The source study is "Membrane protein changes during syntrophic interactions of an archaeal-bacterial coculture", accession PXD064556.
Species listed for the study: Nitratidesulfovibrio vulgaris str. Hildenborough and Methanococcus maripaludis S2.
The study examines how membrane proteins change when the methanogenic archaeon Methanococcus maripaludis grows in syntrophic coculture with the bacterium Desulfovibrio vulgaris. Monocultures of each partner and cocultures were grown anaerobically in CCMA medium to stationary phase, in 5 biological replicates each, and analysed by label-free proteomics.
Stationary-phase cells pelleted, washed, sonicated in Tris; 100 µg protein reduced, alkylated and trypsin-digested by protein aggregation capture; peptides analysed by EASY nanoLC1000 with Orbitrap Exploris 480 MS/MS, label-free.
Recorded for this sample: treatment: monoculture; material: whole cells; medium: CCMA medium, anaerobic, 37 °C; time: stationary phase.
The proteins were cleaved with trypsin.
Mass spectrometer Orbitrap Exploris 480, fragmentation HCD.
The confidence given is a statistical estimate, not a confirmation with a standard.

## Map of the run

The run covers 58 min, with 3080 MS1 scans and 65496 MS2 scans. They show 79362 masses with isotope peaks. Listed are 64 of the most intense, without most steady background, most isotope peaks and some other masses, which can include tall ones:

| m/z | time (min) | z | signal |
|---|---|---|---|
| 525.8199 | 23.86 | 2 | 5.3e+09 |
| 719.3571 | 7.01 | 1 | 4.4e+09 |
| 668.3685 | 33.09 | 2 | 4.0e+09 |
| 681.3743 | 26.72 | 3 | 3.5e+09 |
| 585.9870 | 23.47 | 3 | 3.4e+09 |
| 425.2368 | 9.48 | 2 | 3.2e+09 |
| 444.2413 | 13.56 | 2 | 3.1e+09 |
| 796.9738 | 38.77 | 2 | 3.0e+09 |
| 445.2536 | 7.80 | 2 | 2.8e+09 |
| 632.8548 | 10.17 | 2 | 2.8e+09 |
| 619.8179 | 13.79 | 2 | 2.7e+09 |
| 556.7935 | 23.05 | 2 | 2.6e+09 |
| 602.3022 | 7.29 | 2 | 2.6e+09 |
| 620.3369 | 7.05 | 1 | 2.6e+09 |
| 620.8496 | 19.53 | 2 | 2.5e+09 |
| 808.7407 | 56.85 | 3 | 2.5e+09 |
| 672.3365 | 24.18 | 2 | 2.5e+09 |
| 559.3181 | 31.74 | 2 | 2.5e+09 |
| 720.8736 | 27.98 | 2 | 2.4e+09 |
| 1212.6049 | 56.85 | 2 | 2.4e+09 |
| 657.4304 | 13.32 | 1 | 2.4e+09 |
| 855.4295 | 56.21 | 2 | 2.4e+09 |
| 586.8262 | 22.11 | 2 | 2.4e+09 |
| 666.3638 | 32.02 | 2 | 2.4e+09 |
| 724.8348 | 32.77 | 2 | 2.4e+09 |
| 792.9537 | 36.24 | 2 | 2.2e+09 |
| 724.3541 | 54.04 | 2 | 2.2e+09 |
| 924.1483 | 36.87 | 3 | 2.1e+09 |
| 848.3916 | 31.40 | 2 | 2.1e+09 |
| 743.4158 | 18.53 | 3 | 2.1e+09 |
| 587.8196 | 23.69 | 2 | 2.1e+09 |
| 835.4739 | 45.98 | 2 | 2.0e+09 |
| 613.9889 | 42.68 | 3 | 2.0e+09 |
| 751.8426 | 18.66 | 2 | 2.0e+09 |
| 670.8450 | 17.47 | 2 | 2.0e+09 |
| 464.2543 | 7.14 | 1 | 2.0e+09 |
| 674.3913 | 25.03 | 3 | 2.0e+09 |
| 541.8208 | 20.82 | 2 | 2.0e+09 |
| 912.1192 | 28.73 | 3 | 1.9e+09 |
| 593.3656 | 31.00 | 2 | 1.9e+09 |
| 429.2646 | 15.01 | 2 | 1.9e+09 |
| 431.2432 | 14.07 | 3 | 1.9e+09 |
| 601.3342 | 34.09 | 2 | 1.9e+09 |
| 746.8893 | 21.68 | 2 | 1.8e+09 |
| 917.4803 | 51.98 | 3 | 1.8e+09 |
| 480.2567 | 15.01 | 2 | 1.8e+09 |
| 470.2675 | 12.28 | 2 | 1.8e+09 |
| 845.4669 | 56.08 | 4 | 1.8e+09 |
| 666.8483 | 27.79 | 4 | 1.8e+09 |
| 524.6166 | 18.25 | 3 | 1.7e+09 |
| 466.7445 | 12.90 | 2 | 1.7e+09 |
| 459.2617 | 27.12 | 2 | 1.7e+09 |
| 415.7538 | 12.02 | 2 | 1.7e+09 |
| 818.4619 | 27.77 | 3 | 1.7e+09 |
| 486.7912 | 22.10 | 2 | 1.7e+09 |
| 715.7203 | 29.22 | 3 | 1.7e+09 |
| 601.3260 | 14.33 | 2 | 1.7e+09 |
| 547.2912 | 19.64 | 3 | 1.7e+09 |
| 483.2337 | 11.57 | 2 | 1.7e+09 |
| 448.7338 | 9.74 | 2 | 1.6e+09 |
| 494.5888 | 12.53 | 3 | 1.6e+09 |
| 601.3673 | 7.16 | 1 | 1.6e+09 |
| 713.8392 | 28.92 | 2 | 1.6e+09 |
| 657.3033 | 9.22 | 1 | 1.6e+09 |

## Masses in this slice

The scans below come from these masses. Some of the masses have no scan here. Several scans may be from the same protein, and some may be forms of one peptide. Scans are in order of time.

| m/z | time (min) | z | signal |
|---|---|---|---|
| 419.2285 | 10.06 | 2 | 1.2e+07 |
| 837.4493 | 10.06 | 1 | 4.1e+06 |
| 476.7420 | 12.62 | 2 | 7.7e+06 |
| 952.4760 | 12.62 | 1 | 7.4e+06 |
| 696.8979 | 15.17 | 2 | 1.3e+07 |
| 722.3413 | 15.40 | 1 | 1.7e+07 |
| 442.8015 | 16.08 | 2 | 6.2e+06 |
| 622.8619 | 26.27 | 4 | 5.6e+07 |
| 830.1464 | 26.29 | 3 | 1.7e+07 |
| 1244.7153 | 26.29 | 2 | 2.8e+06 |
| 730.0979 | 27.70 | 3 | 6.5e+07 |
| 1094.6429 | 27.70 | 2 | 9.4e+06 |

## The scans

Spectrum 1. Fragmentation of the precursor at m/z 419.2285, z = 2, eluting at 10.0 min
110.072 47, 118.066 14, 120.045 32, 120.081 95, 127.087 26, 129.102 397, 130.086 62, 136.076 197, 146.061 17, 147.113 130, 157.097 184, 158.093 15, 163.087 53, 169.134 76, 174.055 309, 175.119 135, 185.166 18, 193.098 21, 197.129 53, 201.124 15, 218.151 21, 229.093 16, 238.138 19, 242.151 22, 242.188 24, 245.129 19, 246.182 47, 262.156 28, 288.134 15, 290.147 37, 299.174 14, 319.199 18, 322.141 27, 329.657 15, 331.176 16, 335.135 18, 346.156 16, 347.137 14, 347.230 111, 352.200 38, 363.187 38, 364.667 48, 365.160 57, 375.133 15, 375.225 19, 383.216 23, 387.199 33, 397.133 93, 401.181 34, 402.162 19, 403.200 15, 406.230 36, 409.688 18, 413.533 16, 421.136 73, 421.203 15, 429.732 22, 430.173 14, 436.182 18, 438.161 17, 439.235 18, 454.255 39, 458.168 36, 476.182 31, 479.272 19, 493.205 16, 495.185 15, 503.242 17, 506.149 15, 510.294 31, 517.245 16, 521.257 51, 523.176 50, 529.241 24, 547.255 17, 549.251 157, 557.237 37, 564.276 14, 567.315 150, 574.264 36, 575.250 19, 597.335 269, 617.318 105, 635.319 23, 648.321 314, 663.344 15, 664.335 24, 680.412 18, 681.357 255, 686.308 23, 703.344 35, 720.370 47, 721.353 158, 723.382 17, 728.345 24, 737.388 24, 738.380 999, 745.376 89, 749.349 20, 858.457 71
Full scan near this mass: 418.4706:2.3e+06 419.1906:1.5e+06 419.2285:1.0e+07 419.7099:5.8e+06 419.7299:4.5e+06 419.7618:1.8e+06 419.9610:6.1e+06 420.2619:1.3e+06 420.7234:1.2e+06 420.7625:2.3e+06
Fragment assignments: y7 = 738.380, a2 = 129.102, y6 = 681.357, immonium Y = 136.076, b2 = 157.097, y7-NH3 = 721.353, y5 = 567.315, y1 = 147.113, y3 = 347.230, y1-NH3 = 130.086, y7-H2O = 720.370, y2 = 246.182, b6-H2O = 574.264, y4 = 510.294, GYT internal = 322.141, y6-NH3 = 664.335, b6-NH3 = 575.250, NGYT internal = 436.182, NGY internal = 335.135, GNG internal = 229.093, TV internal = 201.124, y6-H2O = 663.344
Peptide candidates:
- VGNGYTVK	very strong, 99%

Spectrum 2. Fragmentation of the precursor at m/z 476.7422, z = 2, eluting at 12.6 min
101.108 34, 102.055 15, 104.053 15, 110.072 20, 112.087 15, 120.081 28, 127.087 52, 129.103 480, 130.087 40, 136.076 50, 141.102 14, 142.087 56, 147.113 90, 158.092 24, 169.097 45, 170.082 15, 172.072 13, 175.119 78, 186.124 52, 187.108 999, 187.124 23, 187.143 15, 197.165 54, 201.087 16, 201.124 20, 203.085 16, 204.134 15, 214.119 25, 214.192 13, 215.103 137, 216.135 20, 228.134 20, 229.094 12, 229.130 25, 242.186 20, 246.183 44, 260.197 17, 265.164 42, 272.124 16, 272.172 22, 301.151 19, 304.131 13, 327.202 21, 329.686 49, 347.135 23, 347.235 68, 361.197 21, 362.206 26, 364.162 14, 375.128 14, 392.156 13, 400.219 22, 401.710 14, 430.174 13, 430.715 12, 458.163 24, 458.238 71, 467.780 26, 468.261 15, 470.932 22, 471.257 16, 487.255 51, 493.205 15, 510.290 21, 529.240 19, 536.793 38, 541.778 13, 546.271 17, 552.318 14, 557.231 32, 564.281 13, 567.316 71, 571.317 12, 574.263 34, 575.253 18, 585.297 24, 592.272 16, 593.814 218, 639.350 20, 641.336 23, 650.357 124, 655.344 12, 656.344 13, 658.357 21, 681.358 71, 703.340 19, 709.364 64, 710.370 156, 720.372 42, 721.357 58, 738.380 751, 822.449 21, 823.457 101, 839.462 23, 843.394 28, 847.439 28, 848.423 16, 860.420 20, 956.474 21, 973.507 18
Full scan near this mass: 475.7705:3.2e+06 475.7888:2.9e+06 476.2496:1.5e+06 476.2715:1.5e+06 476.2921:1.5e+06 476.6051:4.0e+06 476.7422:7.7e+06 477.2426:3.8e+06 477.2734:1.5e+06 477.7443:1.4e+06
Compared with scan 1, the neutral mass is about 115.03 Da heavier. Recurring here: scan 1's y1, y2, y4, y5, y6 and y7. Shifted by that mass: that scan's b2 to 272.124 (b3 here).
Fragment assignments: a2 = 187.108, y7 = 738.380, y1-H2O = 129.103, b2 = 215.103, y1 = 147.113, y6 = 681.358, y5 = 567.316, y7-NH3 = 721.357, immonium Y = 136.076, y2 = 246.183, y7-H2O = 720.372, y1-NH3 = 130.087, immonium K = 101.108, y4 = 510.290, TV internal = 201.124, b3 = 272.124, GNGY internal = 392.156, GN internal = 172.072, GNG internal = 229.094
Peptide candidates:
- DVGNGYTVK	very strong, 99%

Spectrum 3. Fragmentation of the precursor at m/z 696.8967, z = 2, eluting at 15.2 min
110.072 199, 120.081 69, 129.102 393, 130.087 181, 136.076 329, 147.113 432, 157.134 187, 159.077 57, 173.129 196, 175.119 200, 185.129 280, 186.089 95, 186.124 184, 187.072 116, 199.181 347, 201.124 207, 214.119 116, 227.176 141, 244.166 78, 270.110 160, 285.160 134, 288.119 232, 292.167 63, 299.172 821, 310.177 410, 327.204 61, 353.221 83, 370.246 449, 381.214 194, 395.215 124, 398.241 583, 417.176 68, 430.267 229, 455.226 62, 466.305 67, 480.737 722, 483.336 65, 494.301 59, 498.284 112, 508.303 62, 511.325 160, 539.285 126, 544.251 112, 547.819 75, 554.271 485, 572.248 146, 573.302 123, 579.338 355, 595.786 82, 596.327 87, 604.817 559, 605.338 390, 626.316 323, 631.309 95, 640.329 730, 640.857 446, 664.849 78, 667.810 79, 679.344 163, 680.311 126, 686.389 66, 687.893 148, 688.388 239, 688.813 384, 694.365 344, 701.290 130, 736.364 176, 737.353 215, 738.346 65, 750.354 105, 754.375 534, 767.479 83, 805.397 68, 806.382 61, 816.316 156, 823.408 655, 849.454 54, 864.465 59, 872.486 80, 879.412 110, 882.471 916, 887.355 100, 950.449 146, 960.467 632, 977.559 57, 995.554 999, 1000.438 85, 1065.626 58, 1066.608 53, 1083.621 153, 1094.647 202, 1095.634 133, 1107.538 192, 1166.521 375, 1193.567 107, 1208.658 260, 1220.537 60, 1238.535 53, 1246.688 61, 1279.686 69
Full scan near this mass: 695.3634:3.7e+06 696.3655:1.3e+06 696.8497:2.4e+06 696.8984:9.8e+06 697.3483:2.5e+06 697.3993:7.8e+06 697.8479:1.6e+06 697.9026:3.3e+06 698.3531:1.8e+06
Fragment assignments: y9 = 995.554, y8 = 882.471, b3 = 299.172, b4 = 398.241, y7 = 754.375, a4 = 370.246, y1 = 147.113, y2 = 310.177, y1-H2O = 129.102, immonium Y = 136.076, y6 = 626.316, b2 = 185.129, y11 = 1208.658, precursor-NH3++ = 688.388, y7-NH3 = 737.353, y3 = 381.214, a2 = 157.134, y1-NH3 = 130.087, y7-H2O = 736.364, b5 = 511.325, b11 = 1083.621, precursor-H2O++ = 687.893, y5 = 539.285, y9++ = 498.284, y11-NH3++ = 596.327, b7 = 767.479, y10++ = 547.819, y2-H2O = 292.167, b12 = 1246.688, NVL internal = 327.204, b5-NH3 = 494.301, y8-H2O = 864.465
Peptide candidates:
- IANVLKQSGTAYK	very strong, 99%

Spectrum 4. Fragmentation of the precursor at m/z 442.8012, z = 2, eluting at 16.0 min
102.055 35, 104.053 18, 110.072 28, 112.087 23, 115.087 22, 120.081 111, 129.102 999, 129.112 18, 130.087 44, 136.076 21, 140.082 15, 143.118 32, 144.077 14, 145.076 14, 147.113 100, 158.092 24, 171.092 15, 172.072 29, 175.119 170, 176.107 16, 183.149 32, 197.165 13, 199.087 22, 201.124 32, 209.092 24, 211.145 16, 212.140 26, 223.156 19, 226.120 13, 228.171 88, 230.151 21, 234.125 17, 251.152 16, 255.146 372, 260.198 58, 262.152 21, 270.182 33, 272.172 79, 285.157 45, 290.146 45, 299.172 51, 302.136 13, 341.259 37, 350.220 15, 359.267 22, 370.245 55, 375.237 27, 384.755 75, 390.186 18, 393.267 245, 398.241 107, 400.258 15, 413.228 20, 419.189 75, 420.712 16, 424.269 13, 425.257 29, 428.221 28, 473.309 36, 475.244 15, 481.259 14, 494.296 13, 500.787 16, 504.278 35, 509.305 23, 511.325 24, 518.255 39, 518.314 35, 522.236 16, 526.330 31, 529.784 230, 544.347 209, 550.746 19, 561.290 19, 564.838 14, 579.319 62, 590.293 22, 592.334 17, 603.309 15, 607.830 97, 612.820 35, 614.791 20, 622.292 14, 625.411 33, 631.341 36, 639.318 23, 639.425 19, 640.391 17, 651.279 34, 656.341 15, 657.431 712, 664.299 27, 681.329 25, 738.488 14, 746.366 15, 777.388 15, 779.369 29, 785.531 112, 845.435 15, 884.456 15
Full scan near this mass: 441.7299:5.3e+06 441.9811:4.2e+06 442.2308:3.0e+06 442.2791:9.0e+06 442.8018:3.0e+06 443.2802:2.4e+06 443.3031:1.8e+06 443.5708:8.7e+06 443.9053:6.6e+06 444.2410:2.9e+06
Fragment assignments: y1-H2O = 129.102, y6 = 657.431, y7++ = 393.267, y5 = 544.347, y7 = 785.531, IANV internal = 398.241, y1 = 147.113, b2 = 228.171, y7-NH3++ = 384.755, y2 = 260.198, IAN internal = 299.172, ANV internal = 285.157, y1-NH3 = 130.087, b3 = 341.259, y4 = 473.309, b6 = 625.411, b5-NH3 = 509.305, y3 = 359.267, b2-NH3 = 211.145, b7 = 738.488
Peptide candidates:
- VKIANVLK	very strong, 99%

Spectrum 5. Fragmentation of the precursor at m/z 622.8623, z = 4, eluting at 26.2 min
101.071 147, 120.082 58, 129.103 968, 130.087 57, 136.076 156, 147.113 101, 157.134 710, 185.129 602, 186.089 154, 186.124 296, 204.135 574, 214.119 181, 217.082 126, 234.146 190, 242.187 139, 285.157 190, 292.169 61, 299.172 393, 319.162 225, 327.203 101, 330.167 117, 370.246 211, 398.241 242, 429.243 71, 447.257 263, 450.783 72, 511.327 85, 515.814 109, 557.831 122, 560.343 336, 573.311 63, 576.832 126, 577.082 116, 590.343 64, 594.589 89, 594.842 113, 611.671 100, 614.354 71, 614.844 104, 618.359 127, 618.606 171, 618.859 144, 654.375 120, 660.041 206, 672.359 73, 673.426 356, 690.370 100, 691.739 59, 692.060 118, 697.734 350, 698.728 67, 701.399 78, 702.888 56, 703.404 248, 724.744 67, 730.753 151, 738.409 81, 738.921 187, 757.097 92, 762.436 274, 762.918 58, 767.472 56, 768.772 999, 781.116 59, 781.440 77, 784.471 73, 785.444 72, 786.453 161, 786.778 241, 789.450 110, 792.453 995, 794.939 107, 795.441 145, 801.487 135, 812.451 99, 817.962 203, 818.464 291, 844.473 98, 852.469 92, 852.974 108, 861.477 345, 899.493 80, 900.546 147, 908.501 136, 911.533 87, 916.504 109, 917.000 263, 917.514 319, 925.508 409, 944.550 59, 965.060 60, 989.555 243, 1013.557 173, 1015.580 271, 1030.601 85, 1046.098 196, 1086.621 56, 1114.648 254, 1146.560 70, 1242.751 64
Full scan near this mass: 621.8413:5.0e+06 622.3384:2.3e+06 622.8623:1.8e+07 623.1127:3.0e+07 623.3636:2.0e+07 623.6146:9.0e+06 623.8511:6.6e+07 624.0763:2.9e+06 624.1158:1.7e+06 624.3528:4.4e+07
Compared with scan 3, the neutral mass is about 1095.64 Da heavier. Recurring here: that scan's b2, b3, b4, b5, b7 and y1. Moved by the same mass, divided by the ion's charge: scan 3's y9++ to 1046.098 (y19++ here).
Fragment assignments: y21+++ = 768.772, y22+++ = 792.453, y1-H2O = 129.103, a2 = 157.134, b2 = 185.129, y2 = 204.135, y17++ = 925.508, b3 = 299.172, y6 = 673.426, y19+++ = 697.734, y16++ = 861.477, y5 = 560.343, y2-H2O = 186.124, b21+++ = 762.436, y9 = 1015.580, y4 = 447.257, y17-NH3++ = 917.000, y10 = 1114.648, y12++ = 703.404, y18++ = 989.555, b4 = 398.241, y3 = 319.162, a4 = 370.246, y18+++ = 660.041, y15++ = 817.962, y19++ = 1046.098, ANV internal = 285.157, y13++ = 738.921, NV internal = 214.119, precursor-NH3++++ = 618.606, immonium Y = 136.076, AN internal = 186.089, y20+++ = 730.753, y8 = 900.546, immonium Q = 101.071, b15++ iso1 = 795.441, precursor-NH3++++ iso1 = 618.859, LK internal = 242.187, b17++ = 908.501, y7 = 801.487, precursor-H2O++++ = 618.359, y21++++ = 576.832, y10++ = 557.831, y21++++ iso1 = 577.082, y22++++ iso1 = 594.842, y14++ = 789.450, y17-H2O++ = 916.504, y16-H2O++ iso1 = 852.974, b15++ = 794.939, b12-H2O++ = 614.844, y1 = 147.113, NVL internal = 327.203, b16++ = 844.473, y16-H2O++ = 852.469, y22++++ = 594.589, b9 = 911.533, b5 = 511.327, b17-H2O++ = 899.493, b22+++ = 781.440, y8++ = 450.783, y4-H2O = 429.243, y11 = 1242.751, YK internal = 292.169, y1-NH3 = 130.087, b7 = 767.472, y20-H2O++ = 1086.621
Peptide candidates:
- IANVLKQSGTAYKVDVQLLKDGK	very strong, 99%
Likely co-fragmented peptide: SEIVKDILDSK [z=2] - b2 = 217.082, y2 = 234.146, b3 = 330.167, b6 = 672.359, y6 = 690.370, b7 = 785.444, y7 = 818.464, b9 = 1013.557

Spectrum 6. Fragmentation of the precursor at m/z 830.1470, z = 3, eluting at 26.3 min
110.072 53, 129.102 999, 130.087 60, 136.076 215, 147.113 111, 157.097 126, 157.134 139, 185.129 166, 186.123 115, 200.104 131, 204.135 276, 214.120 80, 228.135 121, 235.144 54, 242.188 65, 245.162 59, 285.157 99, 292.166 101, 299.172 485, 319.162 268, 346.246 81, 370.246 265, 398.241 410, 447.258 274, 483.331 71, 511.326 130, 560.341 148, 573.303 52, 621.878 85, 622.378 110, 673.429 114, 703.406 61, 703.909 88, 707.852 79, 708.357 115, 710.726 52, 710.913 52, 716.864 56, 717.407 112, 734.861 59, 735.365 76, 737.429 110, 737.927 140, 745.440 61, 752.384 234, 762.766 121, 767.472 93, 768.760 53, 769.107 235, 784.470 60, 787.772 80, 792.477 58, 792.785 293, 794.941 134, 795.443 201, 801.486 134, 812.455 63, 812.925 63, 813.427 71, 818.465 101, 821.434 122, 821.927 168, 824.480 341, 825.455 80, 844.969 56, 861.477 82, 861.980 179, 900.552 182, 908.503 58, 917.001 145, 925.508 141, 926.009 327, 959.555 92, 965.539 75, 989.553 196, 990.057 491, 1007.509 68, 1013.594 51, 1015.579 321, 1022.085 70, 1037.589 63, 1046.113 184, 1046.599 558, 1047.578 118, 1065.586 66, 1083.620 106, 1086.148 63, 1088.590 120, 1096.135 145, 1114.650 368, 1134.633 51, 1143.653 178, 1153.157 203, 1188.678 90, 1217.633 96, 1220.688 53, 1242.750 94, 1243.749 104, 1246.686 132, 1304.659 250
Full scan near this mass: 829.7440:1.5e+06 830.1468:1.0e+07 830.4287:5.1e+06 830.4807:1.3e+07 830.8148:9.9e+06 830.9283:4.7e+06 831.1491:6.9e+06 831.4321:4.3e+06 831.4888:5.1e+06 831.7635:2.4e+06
The same neutral mass as scan 5, at another charge and at about the same time. Recurring here: that scan's y8, y9, y10, y11, y12++, y16++, y17++ and y18++.
Fragment assignments: y1-H2O = 129.102, b3 = 299.172, b4 = 398.241, y10 = 1114.650, y9 = 1015.579, y2 = 204.135, y4 = 447.258, y3 = 319.162, a4 = 370.246, immonium Y = 136.076, b15++ iso1 = 795.443, y18++ = 989.553, y8 = 900.552, y21-H2O++ = 1143.653, b2 = 185.129, y5 = 560.341, y17-NH3++ = 917.001, y17++ = 925.508, b14++ iso1 = 737.927, a2 = 157.134, y7 = 801.486, b15++ = 794.941, b12 = 1246.686, b5 = 511.326, y2-H2O = 186.123, y6 = 673.429, y1 = 147.113, y11++ iso1 = 622.378, b14++ = 737.429, b11 = 1083.620, y11 iso1 = 1243.749, YK internal = 292.166, ANV internal = 285.157, y11 = 1242.750, b7 = 767.472, y12++ iso1 = 703.909, y11++ = 621.878, y16++ = 861.477, NV internal = 214.120, a5 = 483.331, LK internal = 242.188, y19-NH3++ = 1037.589, y12++ = 703.406, y1-NH3 = 130.087, b17++ = 908.503, b21-NH3++ = 1134.633
Peptide candidates:
- IANVLKQSGTAYKVDVQLLKDGK	very strong, 99%
Likely co-fragmented peptide: GVAQSEEEIEEIAKK [z=2] - b2 = 157.097, b3 = 228.135, y3 = 346.246, y9 = 1088.590, y10 = 1217.633, y11 = 1304.659

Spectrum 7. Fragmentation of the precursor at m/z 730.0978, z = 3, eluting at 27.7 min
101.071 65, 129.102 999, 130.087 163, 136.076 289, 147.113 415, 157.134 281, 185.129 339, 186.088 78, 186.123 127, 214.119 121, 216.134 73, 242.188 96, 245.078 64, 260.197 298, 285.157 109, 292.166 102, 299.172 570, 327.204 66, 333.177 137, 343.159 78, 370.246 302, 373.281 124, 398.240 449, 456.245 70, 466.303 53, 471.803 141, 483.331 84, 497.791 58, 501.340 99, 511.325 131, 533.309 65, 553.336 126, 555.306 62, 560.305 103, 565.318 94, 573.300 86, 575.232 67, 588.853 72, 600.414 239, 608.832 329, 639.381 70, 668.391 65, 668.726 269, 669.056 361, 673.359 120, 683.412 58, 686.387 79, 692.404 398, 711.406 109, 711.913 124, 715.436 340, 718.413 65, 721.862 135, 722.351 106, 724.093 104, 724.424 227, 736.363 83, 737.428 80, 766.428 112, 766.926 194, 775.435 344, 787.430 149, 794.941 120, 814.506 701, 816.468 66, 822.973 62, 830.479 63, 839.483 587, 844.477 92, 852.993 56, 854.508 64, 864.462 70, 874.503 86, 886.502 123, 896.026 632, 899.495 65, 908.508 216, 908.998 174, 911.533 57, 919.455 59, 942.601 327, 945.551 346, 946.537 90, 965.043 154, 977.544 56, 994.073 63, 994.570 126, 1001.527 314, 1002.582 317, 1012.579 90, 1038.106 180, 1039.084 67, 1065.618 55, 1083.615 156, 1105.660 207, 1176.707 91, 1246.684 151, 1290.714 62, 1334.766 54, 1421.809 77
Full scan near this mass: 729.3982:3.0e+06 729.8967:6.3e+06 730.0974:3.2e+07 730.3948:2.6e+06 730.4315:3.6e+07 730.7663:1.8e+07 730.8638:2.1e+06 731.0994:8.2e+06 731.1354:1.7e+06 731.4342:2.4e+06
Relative to scan 6, the neutral mass is about 300.15 Da lighter. The peaks in common include that scan's b4, b5, b11, b12, b14++, b15++, b17++ and y1. Moved by the same mass: scan 6's y5 to 260.197 (y2 here), y6 to 373.281 (y3 here), y7 to 501.340 (y4 here), y8 to 600.414 (y5 here), y9 to 715.436 (y6 here).
Fragment assignments: y1-H2O = 129.102, y7 = 814.506, y16++ = 896.026, y15++ = 839.483, b3 = 299.172, b4 = 398.240, y1 = 147.113, y19+++ = 692.404, y18+++ iso1 = 669.056, y17++ = 945.551, y14++ = 775.435, y6 = 715.436, b2 = 185.129, y8 = 942.601, y18++ = 1002.582, a4 = 370.246, y2 = 260.197, immonium Y = 136.076, a2 = 157.134, y18+++ = 668.726, y5 = 600.414, precursor-NH3+++ = 724.424, b17++ = 908.508, y9 = 1105.660, y14-NH3++ = 766.926, y19++ = 1038.106, y1-NH3 = 130.087, b11 = 1083.615, b18++ = 965.043, b12 = 1246.684, y8++ = 471.803, b5 = 511.325, NV-CO internal = 186.123, b10-H2O = 994.570, y9++ = 553.336, y13++ iso1 = 711.913, y3 = 373.281, NV internal = 214.119, b15++ = 794.941, y14-H2O++ = 766.428, y13++ = 711.406, ANV internal = 285.157, precursor-H2O+++ = 724.093, YK internal = 292.166, y4 = 501.340, y2-H2O = 242.188, b16++ = 844.477, y10 = 1176.707, b10 = 1012.579, y4-H2O = 483.331, b14++ = 737.428, DVQ internal = 343.159, AN internal = 186.088, y13 = 1421.809, y10++ = 588.853, DVQL internal = 456.245, y11++ = 639.381, NVL internal = 327.204, b11-H2O++ = 533.309, b17-H2O++ = 899.495, immonium Q = 101.071, b8 = 854.508, y15-H2O++ = 830.479, y18-NH3++ = 994.073, b10-H2O++ = 497.791, b9 = 911.533, b11-H2O = 1065.618, y12 = 1334.766
Peptide candidates:
- IANVLKQSGTAYKVDVQLLK	very strong, 99%

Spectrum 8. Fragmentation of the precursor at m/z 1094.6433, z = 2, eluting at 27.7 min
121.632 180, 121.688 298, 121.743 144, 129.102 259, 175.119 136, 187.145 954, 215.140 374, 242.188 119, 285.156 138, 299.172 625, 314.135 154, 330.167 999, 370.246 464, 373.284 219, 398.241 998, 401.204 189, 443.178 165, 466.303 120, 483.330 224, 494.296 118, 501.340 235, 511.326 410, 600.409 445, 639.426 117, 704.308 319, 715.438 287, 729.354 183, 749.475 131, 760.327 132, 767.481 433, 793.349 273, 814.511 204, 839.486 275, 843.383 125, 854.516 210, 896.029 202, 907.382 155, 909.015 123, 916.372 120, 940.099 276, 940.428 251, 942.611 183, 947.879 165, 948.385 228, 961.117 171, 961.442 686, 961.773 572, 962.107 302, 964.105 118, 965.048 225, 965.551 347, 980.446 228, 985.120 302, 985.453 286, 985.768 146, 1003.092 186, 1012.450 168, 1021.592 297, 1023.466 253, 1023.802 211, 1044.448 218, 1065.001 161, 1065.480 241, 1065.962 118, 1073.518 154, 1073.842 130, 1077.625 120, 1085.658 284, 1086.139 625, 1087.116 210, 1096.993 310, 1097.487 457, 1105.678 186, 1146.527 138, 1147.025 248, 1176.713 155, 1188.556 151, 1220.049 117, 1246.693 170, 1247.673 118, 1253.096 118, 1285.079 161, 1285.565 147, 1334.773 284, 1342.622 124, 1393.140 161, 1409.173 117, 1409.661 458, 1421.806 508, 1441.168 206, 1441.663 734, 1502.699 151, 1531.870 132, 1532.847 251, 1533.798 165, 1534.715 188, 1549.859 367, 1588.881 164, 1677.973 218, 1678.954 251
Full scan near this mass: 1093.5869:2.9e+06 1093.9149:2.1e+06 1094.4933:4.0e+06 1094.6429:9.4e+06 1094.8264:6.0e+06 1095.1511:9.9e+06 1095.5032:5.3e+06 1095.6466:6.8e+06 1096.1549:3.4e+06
The same neutral mass as scan 7, in a different charge state and at about the same time. Shared peaks include that scan's y7, y8, y9, y10, y12, y13, y15++ and y16++.
Fragment assignments: b4 = 398.241, b3 = 299.172, precursor-NH3++ = 1086.139, y13 = 1421.806, a4 = 370.246, y5 = 600.409, b7 = 767.481, b5 = 511.326, y14 = 1549.859, b18++ iso1 = 965.551, b19++ = 1021.592, y6 = 715.438, precursor-H2O++ = 1085.658, y12 = 1334.773, y15++ = 839.486, y1-H2O = 129.102, y14-NH3 = 1532.847, y4 = 501.340, b18++ = 965.048, y4-H2O = 483.330, y3 = 373.284, y15 = 1677.973, b8 = 854.516, y7 = 814.511, y16++ = 896.029, y9 = 1105.678, y8 = 942.611, b12 = 1246.693, b15 = 1588.881, y10 = 1176.713, ANV internal = 285.156, y14-H2O = 1531.870, b7-H2O = 749.475, y2-H2O = 242.188, b5-NH3 = 494.296, b6 = 639.426
Peptide candidates:
- IANVLKQSGTAYKVDVQLLK	very strong, 99%
Likely co-fragmented peptide: TLDAPTDEFVGLKGGEDEPHEHNPM(+15.99)MGWR [z=3] - y1 = 175.119, b2 = 215.140, b3 = 330.167, b4 = 401.204, y6 = 793.349, b8 = 843.383

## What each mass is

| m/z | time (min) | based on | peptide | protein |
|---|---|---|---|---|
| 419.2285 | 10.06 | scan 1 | VGNGYTVK | slp |
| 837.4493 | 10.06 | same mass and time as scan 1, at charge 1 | VGNGYTVK | slp |
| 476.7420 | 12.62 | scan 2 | DVGNGYTVK | slp |
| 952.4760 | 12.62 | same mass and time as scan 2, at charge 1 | DVGNGYTVK | slp |
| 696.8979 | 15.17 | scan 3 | IANVLKQSGTAYK | slp |
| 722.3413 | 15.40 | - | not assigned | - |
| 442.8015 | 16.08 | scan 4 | VKIANVLK | slp |
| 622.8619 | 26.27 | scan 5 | IANVLKQSGTAYKVDVQLLKDGK | slp |
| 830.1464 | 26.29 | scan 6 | IANVLKQSGTAYKVDVQLLKDGK | slp |
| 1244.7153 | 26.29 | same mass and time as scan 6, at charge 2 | IANVLKQSGTAYKVDVQLLKDGK | slp |
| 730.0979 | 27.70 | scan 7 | IANVLKQSGTAYKVDVQLLK | slp |
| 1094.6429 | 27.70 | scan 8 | IANVLKQSGTAYKVDVQLLK | slp |

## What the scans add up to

- Scans 1, 2, 3, 4, 5, 6, 7 and 8: 6 peptides of S-layer protein (slp, Q6M088). These scans cover residues 288-319 of its 575 residues.